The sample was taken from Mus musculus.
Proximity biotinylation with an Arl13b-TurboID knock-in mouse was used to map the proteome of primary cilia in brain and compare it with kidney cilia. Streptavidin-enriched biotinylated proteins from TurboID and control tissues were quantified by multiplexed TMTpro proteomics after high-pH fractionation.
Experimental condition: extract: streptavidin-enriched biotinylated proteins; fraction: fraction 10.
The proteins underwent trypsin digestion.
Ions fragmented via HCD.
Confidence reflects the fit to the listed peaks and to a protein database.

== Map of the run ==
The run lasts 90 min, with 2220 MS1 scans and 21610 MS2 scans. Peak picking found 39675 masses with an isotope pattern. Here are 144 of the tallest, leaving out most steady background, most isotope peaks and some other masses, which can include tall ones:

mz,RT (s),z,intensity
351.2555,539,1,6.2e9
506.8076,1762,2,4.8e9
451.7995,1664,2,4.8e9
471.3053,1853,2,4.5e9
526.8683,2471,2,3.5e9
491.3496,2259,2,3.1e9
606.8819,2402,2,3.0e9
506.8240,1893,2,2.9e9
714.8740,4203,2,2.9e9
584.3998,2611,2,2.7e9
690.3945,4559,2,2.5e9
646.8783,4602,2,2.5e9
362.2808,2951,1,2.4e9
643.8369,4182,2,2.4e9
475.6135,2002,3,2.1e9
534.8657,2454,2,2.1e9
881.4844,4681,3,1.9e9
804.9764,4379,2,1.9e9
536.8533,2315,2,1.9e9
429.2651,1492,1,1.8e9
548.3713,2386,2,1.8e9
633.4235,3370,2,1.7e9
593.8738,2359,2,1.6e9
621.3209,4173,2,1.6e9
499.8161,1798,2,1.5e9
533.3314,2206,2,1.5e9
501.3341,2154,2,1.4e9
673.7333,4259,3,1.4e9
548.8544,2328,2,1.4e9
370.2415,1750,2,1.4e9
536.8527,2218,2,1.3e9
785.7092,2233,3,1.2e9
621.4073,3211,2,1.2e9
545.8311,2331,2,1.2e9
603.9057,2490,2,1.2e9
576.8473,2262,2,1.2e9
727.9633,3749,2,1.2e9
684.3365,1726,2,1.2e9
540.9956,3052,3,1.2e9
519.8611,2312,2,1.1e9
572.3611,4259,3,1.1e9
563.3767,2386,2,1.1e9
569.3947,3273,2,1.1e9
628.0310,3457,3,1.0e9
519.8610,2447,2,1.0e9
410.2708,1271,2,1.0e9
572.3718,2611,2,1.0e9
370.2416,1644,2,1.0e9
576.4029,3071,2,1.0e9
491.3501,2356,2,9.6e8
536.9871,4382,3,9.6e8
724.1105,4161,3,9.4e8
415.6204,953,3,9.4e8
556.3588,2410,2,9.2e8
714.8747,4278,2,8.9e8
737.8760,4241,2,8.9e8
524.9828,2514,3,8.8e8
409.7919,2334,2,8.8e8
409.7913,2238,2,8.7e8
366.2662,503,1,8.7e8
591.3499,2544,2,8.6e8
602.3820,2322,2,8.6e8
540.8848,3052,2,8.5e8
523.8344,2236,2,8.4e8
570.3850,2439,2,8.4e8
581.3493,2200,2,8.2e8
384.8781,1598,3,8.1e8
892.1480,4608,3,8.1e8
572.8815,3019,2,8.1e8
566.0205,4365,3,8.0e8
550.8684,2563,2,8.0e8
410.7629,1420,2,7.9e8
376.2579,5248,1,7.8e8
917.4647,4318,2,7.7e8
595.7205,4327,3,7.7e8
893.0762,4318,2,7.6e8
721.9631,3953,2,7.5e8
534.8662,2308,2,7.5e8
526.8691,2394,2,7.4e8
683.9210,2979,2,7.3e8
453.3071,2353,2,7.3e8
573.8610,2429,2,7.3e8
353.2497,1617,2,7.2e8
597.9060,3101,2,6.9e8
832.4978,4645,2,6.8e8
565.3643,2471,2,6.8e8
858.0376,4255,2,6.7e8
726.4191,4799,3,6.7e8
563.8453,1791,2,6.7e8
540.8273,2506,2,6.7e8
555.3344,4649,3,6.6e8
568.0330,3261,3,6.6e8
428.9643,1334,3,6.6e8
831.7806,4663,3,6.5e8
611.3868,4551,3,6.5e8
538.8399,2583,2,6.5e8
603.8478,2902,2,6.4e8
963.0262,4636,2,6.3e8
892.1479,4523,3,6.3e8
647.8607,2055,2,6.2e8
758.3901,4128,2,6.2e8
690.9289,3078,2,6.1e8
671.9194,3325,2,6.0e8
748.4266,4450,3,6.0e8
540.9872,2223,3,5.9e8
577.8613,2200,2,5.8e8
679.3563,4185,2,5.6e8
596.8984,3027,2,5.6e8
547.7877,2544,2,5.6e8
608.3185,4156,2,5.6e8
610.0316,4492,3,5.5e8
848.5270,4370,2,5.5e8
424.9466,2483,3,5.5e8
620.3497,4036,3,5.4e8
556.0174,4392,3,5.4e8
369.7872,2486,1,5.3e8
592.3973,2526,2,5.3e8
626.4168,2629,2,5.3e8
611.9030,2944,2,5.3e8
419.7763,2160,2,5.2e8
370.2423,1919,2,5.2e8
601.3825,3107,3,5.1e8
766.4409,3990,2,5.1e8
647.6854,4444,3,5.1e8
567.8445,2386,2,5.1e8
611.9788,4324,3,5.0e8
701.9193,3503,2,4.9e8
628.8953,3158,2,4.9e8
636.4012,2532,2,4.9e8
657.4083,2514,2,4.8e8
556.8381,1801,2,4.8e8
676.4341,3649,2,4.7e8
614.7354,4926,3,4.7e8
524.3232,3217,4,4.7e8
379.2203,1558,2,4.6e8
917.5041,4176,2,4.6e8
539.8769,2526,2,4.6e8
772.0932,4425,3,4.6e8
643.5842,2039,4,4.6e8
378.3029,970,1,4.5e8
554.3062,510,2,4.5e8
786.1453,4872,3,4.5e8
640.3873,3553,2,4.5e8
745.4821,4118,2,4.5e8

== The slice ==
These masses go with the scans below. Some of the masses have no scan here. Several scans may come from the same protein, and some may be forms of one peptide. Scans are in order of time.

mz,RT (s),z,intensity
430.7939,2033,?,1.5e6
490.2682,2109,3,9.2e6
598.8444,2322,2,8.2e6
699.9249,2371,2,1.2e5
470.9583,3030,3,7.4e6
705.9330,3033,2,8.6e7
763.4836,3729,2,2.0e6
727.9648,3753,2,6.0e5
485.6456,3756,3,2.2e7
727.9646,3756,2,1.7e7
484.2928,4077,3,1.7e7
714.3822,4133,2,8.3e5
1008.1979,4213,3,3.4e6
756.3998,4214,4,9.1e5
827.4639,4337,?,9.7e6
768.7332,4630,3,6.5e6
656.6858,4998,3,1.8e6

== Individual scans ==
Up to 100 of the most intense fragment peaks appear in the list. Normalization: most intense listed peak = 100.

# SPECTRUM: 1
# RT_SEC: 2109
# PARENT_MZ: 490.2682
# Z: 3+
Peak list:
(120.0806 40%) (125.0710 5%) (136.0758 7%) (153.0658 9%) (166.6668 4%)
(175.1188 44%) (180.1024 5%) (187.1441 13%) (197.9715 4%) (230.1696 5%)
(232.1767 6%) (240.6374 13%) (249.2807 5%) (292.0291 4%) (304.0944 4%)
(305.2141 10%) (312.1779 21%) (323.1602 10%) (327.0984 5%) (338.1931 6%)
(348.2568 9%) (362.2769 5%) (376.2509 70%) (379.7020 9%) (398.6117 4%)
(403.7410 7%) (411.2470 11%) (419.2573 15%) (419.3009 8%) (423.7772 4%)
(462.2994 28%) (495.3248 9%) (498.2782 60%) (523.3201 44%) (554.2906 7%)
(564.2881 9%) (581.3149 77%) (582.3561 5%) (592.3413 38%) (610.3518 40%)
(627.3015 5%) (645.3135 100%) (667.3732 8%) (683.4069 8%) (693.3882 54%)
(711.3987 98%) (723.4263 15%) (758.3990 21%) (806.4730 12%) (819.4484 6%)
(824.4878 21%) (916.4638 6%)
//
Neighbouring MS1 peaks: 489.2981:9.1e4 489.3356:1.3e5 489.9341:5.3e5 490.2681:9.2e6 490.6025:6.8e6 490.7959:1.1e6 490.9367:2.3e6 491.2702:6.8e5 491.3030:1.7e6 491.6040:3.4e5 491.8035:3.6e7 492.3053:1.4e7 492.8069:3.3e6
Explained peaks:
- 175.1188: y1
- 312.1779: y2
- 411.2470: y3
- 498.2782: y4
- 645.3135: y5
- 323.1602: y5^2+
- 758.3990: y6
- 379.7020: y6^2+
- 376.2509: b1
- 523.3201: b2
- 610.3518: b3
- 711.3987: b4
- 824.4878: b5
- 240.6374: y4-H2O^2+
- 581.3149: y5-CH4SO
- 627.3015: y5-H2O
- 592.3413: b3-H2O
- 693.3882: b4-H2O
- 806.4730: b5-H2O
- 348.2568: a1
- 495.3248: a2
- 582.3561: a3
- 683.4069: a4
- 120.0806: imm. F
- 305.2141: intact tag
Candidate sequences: {"[TMTpro]-AFSTIM[Oxidation]SVHR": "99%"}

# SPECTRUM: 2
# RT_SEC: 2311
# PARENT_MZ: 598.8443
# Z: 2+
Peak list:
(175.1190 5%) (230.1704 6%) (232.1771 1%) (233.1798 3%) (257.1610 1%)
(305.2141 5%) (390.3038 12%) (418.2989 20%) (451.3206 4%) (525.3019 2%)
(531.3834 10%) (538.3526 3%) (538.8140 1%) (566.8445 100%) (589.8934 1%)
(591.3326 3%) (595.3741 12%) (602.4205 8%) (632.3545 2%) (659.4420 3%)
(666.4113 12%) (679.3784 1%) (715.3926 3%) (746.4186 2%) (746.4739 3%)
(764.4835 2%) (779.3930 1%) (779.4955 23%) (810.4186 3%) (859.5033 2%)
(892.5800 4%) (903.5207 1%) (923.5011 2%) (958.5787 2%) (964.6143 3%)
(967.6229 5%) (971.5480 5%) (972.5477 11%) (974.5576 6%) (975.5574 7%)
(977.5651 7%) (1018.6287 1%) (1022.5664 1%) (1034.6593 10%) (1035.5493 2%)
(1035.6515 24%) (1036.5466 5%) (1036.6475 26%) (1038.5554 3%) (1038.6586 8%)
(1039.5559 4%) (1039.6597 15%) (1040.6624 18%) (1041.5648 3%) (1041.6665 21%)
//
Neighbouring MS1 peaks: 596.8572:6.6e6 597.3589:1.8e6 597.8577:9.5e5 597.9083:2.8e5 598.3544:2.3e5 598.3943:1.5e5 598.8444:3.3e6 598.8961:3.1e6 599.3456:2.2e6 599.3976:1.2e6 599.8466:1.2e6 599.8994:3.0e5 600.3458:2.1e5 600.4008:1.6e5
Explained peaks:
- 175.1190: y1
- 632.3545: y6
- 779.3930: y7
- 418.2989: b1
- 679.3784: b4
- 810.4186: b5
- 923.5011: b6
- 1022.5664: b7
- 257.1610: y2-NH3
- 715.3926: y7-CH4SO
- 746.4186: b5-CH4SO
- 859.5033: b6-CH4SO
- 958.5787: b7-CH4SO
- 390.3038: a1
- 566.8445: p-CH4SO^2+
- 305.2141: intact tag
Candidate sequences: {"[TMTpro]-IM[Oxidation]GGMIVR": "85%"}

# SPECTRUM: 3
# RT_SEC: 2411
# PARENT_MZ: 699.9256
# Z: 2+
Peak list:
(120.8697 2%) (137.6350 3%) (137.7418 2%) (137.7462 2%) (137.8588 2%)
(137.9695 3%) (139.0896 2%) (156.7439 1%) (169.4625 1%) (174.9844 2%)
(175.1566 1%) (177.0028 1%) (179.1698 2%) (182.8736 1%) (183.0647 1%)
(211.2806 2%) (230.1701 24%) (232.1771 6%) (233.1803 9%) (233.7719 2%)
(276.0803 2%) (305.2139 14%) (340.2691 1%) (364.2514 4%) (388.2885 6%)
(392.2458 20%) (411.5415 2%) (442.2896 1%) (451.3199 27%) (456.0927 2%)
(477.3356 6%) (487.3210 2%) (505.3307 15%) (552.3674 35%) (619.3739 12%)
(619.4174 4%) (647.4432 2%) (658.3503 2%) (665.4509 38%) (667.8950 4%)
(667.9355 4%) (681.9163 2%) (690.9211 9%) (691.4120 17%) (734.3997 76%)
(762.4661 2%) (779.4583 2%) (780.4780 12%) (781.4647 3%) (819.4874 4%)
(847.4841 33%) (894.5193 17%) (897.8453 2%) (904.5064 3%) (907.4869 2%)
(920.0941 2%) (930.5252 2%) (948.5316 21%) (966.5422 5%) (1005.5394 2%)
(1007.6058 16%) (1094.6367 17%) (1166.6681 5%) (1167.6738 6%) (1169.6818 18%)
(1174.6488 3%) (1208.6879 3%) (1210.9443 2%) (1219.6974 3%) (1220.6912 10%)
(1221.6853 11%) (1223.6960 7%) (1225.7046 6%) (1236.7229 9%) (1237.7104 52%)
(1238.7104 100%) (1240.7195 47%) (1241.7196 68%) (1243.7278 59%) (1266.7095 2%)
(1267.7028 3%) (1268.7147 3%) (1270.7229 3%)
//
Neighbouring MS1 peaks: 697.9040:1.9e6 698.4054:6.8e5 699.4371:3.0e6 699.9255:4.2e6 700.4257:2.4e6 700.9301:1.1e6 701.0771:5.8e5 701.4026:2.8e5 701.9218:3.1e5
Explained peaks:
- 451.3199: y1
- 552.3674: y2
- 665.4509: y3
- 780.4780: y4
- 894.5193: y5
- 1007.6058: y6
- 392.2458: b1
- 505.3307: b2
- 619.3739: b3
- 734.3997: b4
- 847.4841: b5
- 948.5316: b6
- 647.4432: y3-H2O
- 762.4661: y4-H2O
- 487.3210: b2-H2O
- 930.5252: b6-H2O
- 364.2514: a1
- 477.3356: a2
- 819.4874: a5
- 690.9211: p-H2O^2+
- 691.4120: p-NH3^2+
- 305.2139: intact tag
Candidate sequences: {"[TMTpro]-SLNDITK[TMTpro]": "99%"}

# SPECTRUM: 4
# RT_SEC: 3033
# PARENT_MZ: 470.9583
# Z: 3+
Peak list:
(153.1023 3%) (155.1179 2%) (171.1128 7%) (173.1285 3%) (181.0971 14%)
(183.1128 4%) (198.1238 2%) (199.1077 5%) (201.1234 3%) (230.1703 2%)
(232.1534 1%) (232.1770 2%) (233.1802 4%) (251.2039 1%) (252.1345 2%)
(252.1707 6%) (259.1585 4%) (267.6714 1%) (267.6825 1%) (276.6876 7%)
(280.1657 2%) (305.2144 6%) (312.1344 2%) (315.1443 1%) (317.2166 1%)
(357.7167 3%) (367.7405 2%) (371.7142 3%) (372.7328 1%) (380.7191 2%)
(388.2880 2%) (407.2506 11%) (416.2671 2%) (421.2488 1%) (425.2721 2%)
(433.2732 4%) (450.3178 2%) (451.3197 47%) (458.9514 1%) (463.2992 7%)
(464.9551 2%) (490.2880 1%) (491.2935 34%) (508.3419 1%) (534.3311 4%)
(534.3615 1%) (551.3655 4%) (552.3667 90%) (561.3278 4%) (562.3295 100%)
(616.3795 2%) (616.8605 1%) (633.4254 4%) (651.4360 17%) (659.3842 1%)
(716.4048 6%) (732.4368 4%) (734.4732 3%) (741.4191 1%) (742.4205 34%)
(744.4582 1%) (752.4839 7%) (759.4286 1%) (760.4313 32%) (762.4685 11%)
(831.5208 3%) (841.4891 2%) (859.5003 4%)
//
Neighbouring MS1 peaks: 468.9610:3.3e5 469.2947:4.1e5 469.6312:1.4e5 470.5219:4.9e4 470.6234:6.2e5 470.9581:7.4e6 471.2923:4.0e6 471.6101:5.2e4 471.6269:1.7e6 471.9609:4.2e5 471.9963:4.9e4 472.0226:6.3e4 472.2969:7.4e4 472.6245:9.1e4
Explained peaks:
- 451.3197: y1
- 552.3667: y2
- 276.6876: y2^2+
- 651.4360: y3
- 752.4839: y4
- 425.2721: y5^2+
- 491.2935: b1
- 562.3295: b2
- 659.3842: b3
- 760.4313: b4
- 859.5003: b5
- 534.3615: y2-H2O
- 267.6825: y2-H2O^2+
- 633.4254: y3-H2O
- 317.2166: y3-H2O^2+
- 734.4732: y4-H2O
- 367.7405: y4-H2O^2+
- 831.5208: y5-H2O
- 416.2671: y5-H2O^2+
- 742.4205: b4-H2O
- 841.4891: b5-H2O
- 463.2992: a1
- 534.3311: a2
- 732.4368: a4
- 464.9551: p-H2O^3+
- 171.1128: PT-CO internal
- 173.1285: TV-CO internal
- 181.0971: PT-H2O internal
- 183.1128: TV-H2O internal
- 199.1077: PT internal
- 201.1234: TV internal
- 305.2144: intact tag
Candidate sequences: {"[TMTpro]-WAPTVTK[TMTpro]": "99%"}

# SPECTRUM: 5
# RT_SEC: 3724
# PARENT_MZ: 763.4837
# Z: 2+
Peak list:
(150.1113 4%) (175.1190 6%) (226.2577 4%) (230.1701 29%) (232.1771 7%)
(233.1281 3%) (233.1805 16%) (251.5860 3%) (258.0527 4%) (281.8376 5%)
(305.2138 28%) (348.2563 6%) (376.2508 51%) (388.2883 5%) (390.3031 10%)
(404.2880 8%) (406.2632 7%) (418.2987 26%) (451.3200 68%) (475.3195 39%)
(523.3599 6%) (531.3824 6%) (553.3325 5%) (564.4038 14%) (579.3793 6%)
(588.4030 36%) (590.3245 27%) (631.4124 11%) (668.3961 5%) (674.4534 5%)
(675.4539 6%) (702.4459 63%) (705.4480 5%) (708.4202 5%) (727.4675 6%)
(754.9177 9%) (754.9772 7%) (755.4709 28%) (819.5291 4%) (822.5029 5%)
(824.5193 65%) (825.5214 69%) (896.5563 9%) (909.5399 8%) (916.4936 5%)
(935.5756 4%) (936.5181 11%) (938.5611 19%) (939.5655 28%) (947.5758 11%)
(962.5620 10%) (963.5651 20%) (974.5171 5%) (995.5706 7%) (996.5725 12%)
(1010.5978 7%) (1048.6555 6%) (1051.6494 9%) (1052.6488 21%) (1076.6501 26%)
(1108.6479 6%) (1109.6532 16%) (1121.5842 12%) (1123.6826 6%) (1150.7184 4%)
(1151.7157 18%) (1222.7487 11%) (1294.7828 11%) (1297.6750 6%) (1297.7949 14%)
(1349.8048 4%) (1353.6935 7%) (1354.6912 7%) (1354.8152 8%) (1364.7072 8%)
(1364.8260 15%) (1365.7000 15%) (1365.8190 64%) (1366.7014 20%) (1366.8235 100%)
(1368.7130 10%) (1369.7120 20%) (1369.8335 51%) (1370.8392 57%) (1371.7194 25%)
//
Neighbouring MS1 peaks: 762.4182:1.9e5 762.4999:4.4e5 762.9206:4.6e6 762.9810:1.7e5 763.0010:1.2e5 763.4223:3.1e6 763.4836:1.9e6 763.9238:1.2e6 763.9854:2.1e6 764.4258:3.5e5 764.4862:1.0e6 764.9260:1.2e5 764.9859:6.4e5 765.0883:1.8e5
Explained peaks:
- 451.3200: y1
- 564.4038: y2
- 727.4675: y3
- 824.5193: y4
- 938.5611: y5
- 1051.6494: y6
- 1150.7184: y7
- 376.2508: b1
- 475.3195: b2
- 588.4030: b3
- 702.4459: b4
- 962.5620: b6
- 348.2563: a1
- 674.4534: a4
- 305.2138: intact tag
- 825.5214: y4 iso1
Candidate sequences: {"[TMTpro]-AVLNPYIK[TMTpro]": "99%"}

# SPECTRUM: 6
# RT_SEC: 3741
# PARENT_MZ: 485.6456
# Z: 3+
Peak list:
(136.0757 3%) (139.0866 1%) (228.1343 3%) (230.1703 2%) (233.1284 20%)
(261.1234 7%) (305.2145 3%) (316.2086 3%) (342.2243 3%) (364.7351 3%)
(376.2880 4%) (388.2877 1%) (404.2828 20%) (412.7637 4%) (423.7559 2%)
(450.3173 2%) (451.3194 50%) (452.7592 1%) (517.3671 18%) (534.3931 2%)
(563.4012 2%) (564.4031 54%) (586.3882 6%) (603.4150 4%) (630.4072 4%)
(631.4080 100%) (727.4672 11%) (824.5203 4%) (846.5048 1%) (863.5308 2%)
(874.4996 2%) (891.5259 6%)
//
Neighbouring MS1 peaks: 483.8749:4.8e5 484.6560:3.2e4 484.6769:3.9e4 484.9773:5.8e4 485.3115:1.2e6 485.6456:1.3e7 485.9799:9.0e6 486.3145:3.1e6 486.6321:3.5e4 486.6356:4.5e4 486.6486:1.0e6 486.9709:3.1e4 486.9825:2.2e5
Compared with scan 5, the neutral mass is about 71.04 Da lighter. Recurring here: that scan's y1, y2, y3 and y4. Shifted by that mass: that scan's b2 to 404.2828 (b1 here), b3 to 517.3671 (b2 here), b4 to 631.4080 (b3 here), b6 to 891.5259 (b5 here).
Explained peaks:
- 451.3194: y1
- 564.4031: y2
- 727.4672: y3
- 824.5203: y4
- 412.7637: y4^2+
- 404.2828: b1
- 517.3671: b2
- 631.4080: b3
- 891.5259: b5
- 874.4996: b5-NH3
- 376.2880: a1
- 603.4150: a3
- 863.5308: a5
- 228.1343: LN internal
- 233.1284: PY-CO internal
- 261.1234: PY internal
- 136.0757: imm. Y
- 305.2145: intact tag
Candidate sequences: {"[TMTpro]-VLNPYIK[TMTpro]": "99%"}

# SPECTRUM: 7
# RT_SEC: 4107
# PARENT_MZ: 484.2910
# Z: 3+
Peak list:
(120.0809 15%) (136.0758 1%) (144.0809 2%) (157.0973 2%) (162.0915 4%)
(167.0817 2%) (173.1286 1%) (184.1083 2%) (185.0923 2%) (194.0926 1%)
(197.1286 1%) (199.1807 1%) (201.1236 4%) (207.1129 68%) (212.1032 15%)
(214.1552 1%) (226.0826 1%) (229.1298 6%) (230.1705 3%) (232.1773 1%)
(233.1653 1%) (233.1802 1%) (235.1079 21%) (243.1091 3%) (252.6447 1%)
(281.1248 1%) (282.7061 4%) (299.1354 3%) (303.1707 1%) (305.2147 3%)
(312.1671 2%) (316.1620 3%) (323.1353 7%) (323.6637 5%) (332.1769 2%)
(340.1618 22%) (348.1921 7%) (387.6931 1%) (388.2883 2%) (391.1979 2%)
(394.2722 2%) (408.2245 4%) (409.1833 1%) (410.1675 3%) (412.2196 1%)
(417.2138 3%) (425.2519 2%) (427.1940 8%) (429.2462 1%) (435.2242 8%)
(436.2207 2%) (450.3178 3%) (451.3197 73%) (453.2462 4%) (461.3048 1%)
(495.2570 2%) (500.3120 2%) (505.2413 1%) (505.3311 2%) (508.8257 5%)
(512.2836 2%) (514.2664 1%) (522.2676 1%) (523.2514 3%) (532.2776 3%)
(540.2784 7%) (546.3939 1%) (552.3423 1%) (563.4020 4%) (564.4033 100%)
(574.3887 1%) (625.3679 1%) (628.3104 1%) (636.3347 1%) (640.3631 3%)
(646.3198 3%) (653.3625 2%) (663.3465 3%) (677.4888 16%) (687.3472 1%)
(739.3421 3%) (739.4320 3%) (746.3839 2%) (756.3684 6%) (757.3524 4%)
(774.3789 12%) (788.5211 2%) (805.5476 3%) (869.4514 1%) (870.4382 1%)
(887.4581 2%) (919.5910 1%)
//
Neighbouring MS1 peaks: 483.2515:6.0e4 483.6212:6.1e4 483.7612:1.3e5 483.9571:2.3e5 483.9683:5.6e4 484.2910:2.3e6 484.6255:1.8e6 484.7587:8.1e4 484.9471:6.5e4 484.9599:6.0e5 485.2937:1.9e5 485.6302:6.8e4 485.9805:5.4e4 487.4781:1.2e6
Explained peaks:
- 451.3197: y1
- 564.4033: y2
- 282.7061: y2^2+
- 677.4888: y3
- 805.5476: y4
- 919.5910: y5
- 508.8257: y6^2+
- 552.3423: y7^2+
- 235.1079: b2
- 348.1921: b3
- 435.2242: b4
- 532.2776: b5
- 646.3198: b6
- 774.3789: b7
- 887.4581: b8
- 546.3939: y2-H2O
- 788.5211: y4-NH3
- 500.3120: y6-NH3^2+
- 417.2138: b4-H2O
- 514.2664: b5-H2O
- 628.3104: b6-H2O
- 756.3684: b7-H2O
- 757.3524: b7-NH3
- 869.4514: b8-H2O
- 870.4382: b8-NH3
- 207.1129: a2
- 746.3839: a7
- 157.0973: SP-CO internal
- 167.0817: SP-H2O internal
- 173.1286: LS-CO internal
- 184.1083: PN-CO internal
- 185.0923: SP internal
- 201.1236: LS internal
- 212.1032: PN internal
- 243.1091: NQ internal
- 281.1248: SPN-H2O internal
- 299.1354: SPN internal
- 340.1618: PNQ internal
- 412.2196: LSPN internal
- 427.1940: SPNQ internal
- 453.2462: PNQI internal
- 120.0809: imm. F
- 305.2147: intact tag
Candidate sequences: {"SFLSPNQILK[TMTpro]": "99%"}

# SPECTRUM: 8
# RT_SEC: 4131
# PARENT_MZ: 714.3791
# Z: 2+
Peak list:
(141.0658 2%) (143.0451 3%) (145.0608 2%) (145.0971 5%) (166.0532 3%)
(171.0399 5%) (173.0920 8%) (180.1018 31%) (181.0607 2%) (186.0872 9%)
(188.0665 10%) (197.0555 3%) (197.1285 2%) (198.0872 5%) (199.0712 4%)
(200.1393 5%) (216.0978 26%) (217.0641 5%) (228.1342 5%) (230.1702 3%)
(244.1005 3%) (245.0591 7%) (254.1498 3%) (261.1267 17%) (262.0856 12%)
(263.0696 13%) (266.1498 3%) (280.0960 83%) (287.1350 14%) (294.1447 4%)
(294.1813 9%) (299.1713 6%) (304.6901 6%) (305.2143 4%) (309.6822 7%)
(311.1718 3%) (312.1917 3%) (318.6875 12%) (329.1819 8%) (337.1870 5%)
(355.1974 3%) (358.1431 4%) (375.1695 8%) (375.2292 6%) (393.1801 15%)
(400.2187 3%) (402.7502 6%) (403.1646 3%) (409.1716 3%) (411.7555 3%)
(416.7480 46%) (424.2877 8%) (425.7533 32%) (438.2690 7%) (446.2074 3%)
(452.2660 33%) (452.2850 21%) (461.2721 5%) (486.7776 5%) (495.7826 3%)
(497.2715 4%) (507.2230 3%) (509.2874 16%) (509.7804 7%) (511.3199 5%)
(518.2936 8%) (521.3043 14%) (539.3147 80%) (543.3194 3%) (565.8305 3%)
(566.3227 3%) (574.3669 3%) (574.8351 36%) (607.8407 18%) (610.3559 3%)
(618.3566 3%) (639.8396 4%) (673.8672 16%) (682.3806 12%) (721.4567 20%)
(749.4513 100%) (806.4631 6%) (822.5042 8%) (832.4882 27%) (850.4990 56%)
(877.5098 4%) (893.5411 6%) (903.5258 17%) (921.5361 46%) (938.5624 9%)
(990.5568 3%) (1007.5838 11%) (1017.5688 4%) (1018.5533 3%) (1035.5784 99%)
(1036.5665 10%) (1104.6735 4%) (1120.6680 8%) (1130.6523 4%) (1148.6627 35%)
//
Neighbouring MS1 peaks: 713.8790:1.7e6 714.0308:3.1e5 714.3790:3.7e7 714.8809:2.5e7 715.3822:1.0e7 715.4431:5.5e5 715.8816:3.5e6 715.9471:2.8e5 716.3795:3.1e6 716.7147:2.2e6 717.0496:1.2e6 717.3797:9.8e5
Explained peaks:
- 280.0960: y2
- 393.1801: y3
- 507.2230: y4
- 452.2850: b1
- 539.3147: b2
- 749.4513: b4
- 850.4990: b5
- 921.5361: b6
- 1035.5784: b7
- 1148.6627: b8
- 216.0978: y2-CH4SO
- 262.0856: y2-H2O
- 263.0696: y2-NH3
- 329.1819: y3-CH4SO
- 375.1695: y3-H2O
- 521.3043: b2-H2O
- 618.3566: b3-H2O
- 832.4882: b5-H2O
- 903.5258: b6-H2O
- 1017.5688: b7-H2O
- 1018.5533: b7-NH3
- 1130.6523: b8-H2O
- 424.2877: a1
- 511.3199: a2
- 721.4567: a4
- 822.5042: a5
- 893.5411: a6
- 1007.5838: a7
- 1120.6680: a8
- 682.3806: p-CH4SO^2+
- 145.0971: TA-CO internal
- 173.0920: TA internal
- 186.0872: AN internal
- 200.1393: NL-CO internal
- 228.1342: NL internal
- 261.1267: LM[Oxidation] internal
- 287.1350: TAN internal
- 294.1813: PLT-H2O internal
- 299.1713: ANL internal
- 312.1917: PLT internal
- 400.2187: LTAN internal
- 446.2074: ANLM[Oxidation] internal
- 497.2715: PLTAN internal
- 610.3559: PLTANL internal
- 305.2143: intact tag
Candidate sequences: {"[TMTpro]-FSPLTANLM[Oxidation]N": "99%"}

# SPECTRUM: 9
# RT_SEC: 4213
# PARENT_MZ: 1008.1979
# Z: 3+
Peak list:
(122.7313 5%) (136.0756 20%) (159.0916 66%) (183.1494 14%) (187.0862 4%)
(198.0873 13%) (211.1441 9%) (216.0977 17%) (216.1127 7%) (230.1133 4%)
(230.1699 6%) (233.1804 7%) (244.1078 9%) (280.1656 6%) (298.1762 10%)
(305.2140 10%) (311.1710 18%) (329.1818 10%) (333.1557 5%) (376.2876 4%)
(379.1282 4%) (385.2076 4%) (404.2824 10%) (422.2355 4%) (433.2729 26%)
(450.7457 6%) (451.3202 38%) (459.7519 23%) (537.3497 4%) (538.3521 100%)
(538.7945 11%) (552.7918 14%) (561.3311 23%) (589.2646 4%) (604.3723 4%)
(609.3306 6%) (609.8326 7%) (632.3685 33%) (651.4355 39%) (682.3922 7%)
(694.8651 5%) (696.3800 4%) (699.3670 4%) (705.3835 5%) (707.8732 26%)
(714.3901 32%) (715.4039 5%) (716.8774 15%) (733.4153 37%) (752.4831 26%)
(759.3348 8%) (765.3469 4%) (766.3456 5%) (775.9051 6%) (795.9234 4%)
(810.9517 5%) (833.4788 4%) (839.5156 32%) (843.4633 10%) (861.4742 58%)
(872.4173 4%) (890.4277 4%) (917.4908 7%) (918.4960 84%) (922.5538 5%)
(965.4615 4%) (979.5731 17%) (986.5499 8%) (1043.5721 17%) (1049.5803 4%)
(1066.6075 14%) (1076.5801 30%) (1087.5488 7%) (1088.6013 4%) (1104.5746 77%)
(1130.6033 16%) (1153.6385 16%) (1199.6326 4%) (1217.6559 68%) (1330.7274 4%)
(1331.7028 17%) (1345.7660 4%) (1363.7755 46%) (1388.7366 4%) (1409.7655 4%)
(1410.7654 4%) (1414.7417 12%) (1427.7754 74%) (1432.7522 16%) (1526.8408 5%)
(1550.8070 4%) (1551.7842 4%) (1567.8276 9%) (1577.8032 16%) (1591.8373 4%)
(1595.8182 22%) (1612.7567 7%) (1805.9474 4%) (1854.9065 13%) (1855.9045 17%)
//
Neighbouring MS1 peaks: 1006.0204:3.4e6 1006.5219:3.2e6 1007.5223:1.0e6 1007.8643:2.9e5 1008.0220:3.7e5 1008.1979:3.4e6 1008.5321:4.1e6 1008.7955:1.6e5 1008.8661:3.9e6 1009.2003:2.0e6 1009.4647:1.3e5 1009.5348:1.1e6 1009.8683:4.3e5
Explained peaks:
- 451.3202: y1
- 538.3521: y2
- 651.4355: y3
- 752.4831: y4
- 839.5156: y5
- 986.5499: y6
- 1043.5721: y7
- 1130.6033: y8
- 1330.7274: y10
- 1427.7754: y11
- 714.3901: y11^2+
- 795.9234: y12^2+
- 433.2729: b1
- 561.3311: b2
- 632.3685: b3
- 733.4153: b4
- 861.4742: b5
- 918.4960: b6
- 1104.5746: b7
- 1217.6559: b8
- 1331.7028: b9
- 1432.7522: b10
- 1595.8182: b11
- 1805.9474: b13
- 922.5538: y6-CH4SO
- 979.5731: y7-CH4SO
- 1066.6075: y8-CH4SO
- 1153.6385: y9-CH4SO
- 1363.7755: y11-CH4SO
- 1409.7655: y11-H2O
- 682.3922: y11-CH4SO^2+
- 705.3835: y11-H2O^2+
- 1526.8408: y12-CH4SO
- 715.4039: b4-H2O
- 843.4633: b5-H2O
- 1087.5488: b7-NH3
- 1414.7417: b10-H2O
- 1577.8032: b11-H2O
- 604.3723: a3
- 833.4788: a5
- 1076.5801: a7
- 1567.8276: a11
- 183.1494: PL-CO internal
- 198.0873: NT-H2O internal
- 211.1441: PL internal
- 216.0977: NT internal
- 216.1127: GW-CO internal
- 230.1133: TQ internal
- 244.1078: GW internal
- 280.1656: PLS-H2O internal
- 298.1762: PLS internal
- 311.1710: INT-H2O internal
- 329.1818: INT internal
- 379.1282: SSGM[Oxidation] internal
- 385.2076: PLSS internal
- 589.2646: PLSSGM[Oxidation] internal
- 136.0756: imm. Y
- 159.0916: imm. W
- 305.2140: intact tag
- 1410.7654: y11-H2O iso1
Candidate sequences: {"[TMTpro]-QQATQGWINTYPLSSGM[Oxidation]STISK[TMTpro]": "99%"}

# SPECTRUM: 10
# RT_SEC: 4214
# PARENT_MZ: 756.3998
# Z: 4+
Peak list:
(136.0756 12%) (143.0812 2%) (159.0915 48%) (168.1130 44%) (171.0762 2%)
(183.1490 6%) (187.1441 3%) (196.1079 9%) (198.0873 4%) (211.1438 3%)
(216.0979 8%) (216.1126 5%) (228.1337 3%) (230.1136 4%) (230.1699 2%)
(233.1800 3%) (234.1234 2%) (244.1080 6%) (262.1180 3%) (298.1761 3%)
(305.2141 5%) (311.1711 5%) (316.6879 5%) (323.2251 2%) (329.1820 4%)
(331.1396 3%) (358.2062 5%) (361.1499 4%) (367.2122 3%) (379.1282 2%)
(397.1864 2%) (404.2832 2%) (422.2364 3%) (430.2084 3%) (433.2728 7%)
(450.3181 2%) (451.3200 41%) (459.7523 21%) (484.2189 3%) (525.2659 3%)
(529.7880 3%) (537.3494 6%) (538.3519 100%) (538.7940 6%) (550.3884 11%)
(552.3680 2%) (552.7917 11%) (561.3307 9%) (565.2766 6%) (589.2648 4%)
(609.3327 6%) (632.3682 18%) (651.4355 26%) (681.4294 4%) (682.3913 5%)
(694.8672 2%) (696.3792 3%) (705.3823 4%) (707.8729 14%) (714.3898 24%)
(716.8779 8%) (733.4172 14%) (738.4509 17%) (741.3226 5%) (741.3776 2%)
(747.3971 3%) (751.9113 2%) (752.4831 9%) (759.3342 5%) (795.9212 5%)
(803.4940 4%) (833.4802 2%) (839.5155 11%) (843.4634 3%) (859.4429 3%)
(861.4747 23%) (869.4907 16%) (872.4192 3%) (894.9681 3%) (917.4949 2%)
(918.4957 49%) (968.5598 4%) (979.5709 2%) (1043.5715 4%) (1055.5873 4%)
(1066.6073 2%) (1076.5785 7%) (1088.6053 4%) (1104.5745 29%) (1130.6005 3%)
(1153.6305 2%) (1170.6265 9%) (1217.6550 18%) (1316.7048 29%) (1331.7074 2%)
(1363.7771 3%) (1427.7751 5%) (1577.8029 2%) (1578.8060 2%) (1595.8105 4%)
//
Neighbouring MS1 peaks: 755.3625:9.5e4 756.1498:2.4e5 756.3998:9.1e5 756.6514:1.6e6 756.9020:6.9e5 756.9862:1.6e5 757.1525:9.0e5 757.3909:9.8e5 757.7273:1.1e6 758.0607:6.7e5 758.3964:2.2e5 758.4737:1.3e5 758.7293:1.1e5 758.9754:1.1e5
Same neutral mass as scan 9, at another charge and at about the same time. Recurring here: scan 9's y3, y4, y5, y7, y8, y11, y11^2+ and y12^2+.
Explained peaks:
- 451.3200: y1
- 538.3519: y2
- 651.4355: y3
- 752.4831: y4
- 839.5155: y5
- 1043.5715: y7
- 1130.6005: y8
- 1427.7751: y11
- 714.3898: y11^2+
- 795.9212: y12^2+
- 433.2728: b1
- 561.3307: b2
- 632.3682: b3
- 733.4172: b4
- 861.4747: b5
- 918.4957: b6
- 1104.5745: b7
- 1217.6550: b8
- 1331.7074: b9
- 1595.8105: b11
- 979.5709: y7-CH4SO
- 1066.6073: y8-CH4SO
- 1153.6305: y9-CH4SO
- 1363.7771: y11-CH4SO
- 682.3913: y11-CH4SO^2+
- 705.3823: y11-H2O^2+
- 843.4634: b5-H2O
- 1577.8029: b11-H2O
- 833.4802: a5
- 1076.5785: a7
- 183.1490: PL-CO internal
- 198.0873: NT-H2O internal
- 211.1438: PL internal
- 216.0979: NT internal
- 216.1126: GW-CO internal
- 228.1337: IN internal
- 230.1136: TQ internal
- 244.1080: GW internal
- 298.1761: PLS internal
- 311.1711: INT-H2O internal
- 329.1820: INT internal
- 379.1282: SSGM[Oxidation] internal
- 589.2648: PLSSGM[Oxidation] internal
- 136.0756: imm. Y
- 159.0915: imm. W
- 305.2141: intact tag
- 1578.8060: b11-H2O iso1
Candidate sequences: {"[TMTpro]-QQATQGWINTYPLSSGM[Oxidation]STISK[TMTpro]": "98%"}

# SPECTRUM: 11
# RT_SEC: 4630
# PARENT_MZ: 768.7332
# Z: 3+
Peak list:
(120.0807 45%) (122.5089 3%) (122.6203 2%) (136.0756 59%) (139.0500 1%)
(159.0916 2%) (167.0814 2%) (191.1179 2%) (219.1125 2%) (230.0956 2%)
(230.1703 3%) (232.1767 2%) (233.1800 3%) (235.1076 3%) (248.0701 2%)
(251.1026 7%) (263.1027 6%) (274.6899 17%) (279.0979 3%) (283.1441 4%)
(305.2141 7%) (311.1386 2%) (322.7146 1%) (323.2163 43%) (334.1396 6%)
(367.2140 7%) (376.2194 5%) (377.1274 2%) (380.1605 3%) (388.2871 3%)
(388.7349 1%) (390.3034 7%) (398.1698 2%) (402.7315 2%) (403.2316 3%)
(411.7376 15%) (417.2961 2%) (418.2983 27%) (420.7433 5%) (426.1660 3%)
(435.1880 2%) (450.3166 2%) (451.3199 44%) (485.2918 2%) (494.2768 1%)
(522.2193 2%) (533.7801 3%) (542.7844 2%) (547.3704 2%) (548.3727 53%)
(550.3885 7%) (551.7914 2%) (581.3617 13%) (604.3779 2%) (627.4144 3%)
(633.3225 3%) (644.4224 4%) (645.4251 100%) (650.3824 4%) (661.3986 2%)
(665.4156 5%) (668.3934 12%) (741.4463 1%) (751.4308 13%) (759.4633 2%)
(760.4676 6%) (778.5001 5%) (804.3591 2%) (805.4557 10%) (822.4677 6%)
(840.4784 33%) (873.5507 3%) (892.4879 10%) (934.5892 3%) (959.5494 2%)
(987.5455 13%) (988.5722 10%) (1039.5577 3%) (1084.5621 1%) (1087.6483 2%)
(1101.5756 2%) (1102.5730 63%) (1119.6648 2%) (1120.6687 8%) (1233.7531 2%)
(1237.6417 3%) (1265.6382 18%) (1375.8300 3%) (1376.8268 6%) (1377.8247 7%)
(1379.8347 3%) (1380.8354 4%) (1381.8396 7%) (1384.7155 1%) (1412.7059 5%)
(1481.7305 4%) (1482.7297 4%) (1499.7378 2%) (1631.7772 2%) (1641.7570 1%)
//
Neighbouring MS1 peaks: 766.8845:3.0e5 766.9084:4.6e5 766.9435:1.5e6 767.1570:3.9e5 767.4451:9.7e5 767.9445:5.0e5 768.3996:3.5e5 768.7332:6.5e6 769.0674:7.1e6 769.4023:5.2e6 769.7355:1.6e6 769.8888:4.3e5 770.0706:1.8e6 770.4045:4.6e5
Explained peaks:
- 451.3199: y1
- 548.3727: y2
- 274.6899: y2^2+
- 645.4251: y3
- 323.2163: y3^2+
- 805.4557: y4
- 403.2316: y4^2+
- 892.4879: y5
- 1039.5577: y6
- 418.2983: b1
- 581.3617: b2
- 668.3934: b3
- 840.4784: b5
- 987.5455: b6
- 1102.5730: b7
- 1265.6382: b8
- 1412.7059: b9
- 1499.7378: b10
- 627.4144: y3-H2O
- 650.3824: b3-H2O
- 751.4308: b4-H2O
- 822.4677: b5-H2O
- 1084.5621: b7-H2O
- 1481.7305: b10-H2O
- 1641.7570: b11-H2O
- 390.3034: a1
- 959.5494: a6
- 1237.6417: a8
- 1384.7155: a9
- 191.1179: AF-CO internal
- 219.1125: AF internal
- 235.1076: FS internal
- 248.0701: SC[Carbamidomethyl] internal
- 251.1026: YS internal
- 263.1027: FD internal
- 279.0979: DY internal
- 283.1441: YF-CO internal
- 311.1386: YF internal
- 334.1396: AFD internal
- 380.1605: YFS-H2O internal
- 398.1698: YFS internal
- 426.1660: FDY internal
- 435.1880: TAFD internal
- 120.0807: imm. F
- 136.0756: imm. Y
- 305.2141: intact tag
- 1482.7297: b10-H2O iso1
Candidate sequences: {"[TMTpro]-IYSTAFDYFSC[Carbamidomethyl]PPK[TMTpro]": "99%"}

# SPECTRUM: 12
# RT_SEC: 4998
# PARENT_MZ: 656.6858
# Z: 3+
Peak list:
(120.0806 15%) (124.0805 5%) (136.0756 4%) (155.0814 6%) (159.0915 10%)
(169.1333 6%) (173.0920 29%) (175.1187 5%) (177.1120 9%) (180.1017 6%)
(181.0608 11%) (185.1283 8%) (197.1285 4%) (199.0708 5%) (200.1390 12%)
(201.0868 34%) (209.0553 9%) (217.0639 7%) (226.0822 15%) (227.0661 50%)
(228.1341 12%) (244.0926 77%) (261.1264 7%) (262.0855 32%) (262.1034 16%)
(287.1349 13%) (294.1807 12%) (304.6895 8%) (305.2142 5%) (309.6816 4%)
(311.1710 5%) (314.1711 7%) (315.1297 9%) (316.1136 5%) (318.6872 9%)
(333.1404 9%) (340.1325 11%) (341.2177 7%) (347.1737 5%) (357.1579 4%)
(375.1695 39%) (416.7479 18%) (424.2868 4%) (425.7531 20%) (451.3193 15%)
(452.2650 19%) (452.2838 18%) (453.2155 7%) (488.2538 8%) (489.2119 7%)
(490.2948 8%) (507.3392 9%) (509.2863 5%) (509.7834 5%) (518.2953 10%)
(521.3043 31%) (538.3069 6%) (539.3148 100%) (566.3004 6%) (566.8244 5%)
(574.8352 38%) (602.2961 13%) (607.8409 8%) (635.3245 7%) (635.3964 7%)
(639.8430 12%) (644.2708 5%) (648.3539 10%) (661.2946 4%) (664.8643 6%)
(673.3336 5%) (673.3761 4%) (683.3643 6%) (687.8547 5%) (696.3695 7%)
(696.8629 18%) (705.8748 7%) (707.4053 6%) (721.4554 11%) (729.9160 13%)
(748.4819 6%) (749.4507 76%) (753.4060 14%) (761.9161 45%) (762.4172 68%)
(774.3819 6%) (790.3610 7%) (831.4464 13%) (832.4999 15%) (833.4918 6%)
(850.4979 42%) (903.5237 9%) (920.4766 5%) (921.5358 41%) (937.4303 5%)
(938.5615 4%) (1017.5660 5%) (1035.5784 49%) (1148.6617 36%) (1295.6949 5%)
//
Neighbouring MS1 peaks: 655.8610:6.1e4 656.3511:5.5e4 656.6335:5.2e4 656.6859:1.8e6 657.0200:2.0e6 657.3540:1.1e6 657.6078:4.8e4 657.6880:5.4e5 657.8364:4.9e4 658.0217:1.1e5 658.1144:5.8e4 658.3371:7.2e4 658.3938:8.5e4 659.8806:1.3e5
Relative to scan 8, the neutral mass is about 540.29 Da heavier. Shared peaks include that scan's b1, b2, b4, b5, b6, b7 and b8.
Explained peaks:
- 262.1034: y2
- 333.1404: y3
- 452.2838: b1
- 539.3148: b2
- 749.4507: b4
- 850.4979: b5
- 921.5358: b6
- 1035.5784: b7
- 1148.6617: b8
- 1295.6949: b9
- 244.0926: y2-H2O
- 315.1297: y3-H2O
- 316.1136: y3-NH3
- 521.3043: b2-H2O
- 903.5237: b6-H2O
- 1017.5660: b7-H2O
- 424.2868: a1
- 721.4554: a4
- 287.1349: TAN internal
- 314.1711: LAE internal
- 341.2177: NLL internal
- 375.1695: NLM[Oxidation] internal
- 488.2538: LM[Oxidation]NL internal
- 489.2119: NLM[Oxidation]N internal
- 120.0806: imm. F
- 305.2142: intact tag
Candidate sequences: {"[TMTpro]-FSPLTANLM[Oxidation]NLLAEN": "99%"}

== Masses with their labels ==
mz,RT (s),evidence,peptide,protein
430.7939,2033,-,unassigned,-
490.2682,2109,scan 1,[TMTpro]-AFSTIM[Oxidation]SVHR,Atp5po
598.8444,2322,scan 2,[TMTpro]-IM[Oxidation]GGMIVR,Atp5po
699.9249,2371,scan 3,[TMTpro]-SLNDITK[TMTpro],Atp5po
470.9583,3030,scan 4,[TMTpro]-WAPTVTK[TMTpro],Pi4ka
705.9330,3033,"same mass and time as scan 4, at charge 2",[TMTpro]-WAPTVTK[TMTpro],Pi4ka
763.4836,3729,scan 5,[TMTpro]-AVLNPYIK[TMTpro],Atp5po
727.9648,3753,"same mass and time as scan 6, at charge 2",[TMTpro]-VLNPYIK[TMTpro],Atp5po
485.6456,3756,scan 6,[TMTpro]-VLNPYIK[TMTpro],Atp5po
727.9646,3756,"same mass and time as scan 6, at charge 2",[TMTpro]-VLNPYIK[TMTpro],Atp5po
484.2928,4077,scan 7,SFLSPNQILK[TMTpro],Atp5po
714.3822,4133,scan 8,[TMTpro]-FSPLTANLM[Oxidation]N,Atp5po
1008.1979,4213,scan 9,[TMTpro]-QQATQGWINTYPLSSGM[Oxidation]STISK[TMTpro],Pi4ka
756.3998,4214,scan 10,[TMTpro]-QQATQGWINTYPLSSGM[Oxidation]STISK[TMTpro],Pi4ka
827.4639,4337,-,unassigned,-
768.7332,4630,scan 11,[TMTpro]-IYSTAFDYFSC[Carbamidomethyl]PPK[TMTpro],Pi4ka
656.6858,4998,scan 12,[TMTpro]-FSPLTANLM[Oxidation]NLLAEN,Atp5po

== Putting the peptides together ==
- Scans 1, 2, 3, 5, 6, 7, 8 and 12: 8 peptides of ATP synthase peripheral stalk subunit OSCP, mitochondrial (Atp5po, Q9DB20). These scans cover residues 77-84, 91-97, 101-115, 127-136, 163-172 and 181-188 of its 213 residues.
- Scans 4, 9, 10 and 11: 3 peptides of Phosphatidylinositol 4-kinase alpha (Pi4ka, E9Q3L2). These scans cover residues 1074-1080, 1381-1394 and 1449-1470 of its 2105 residues.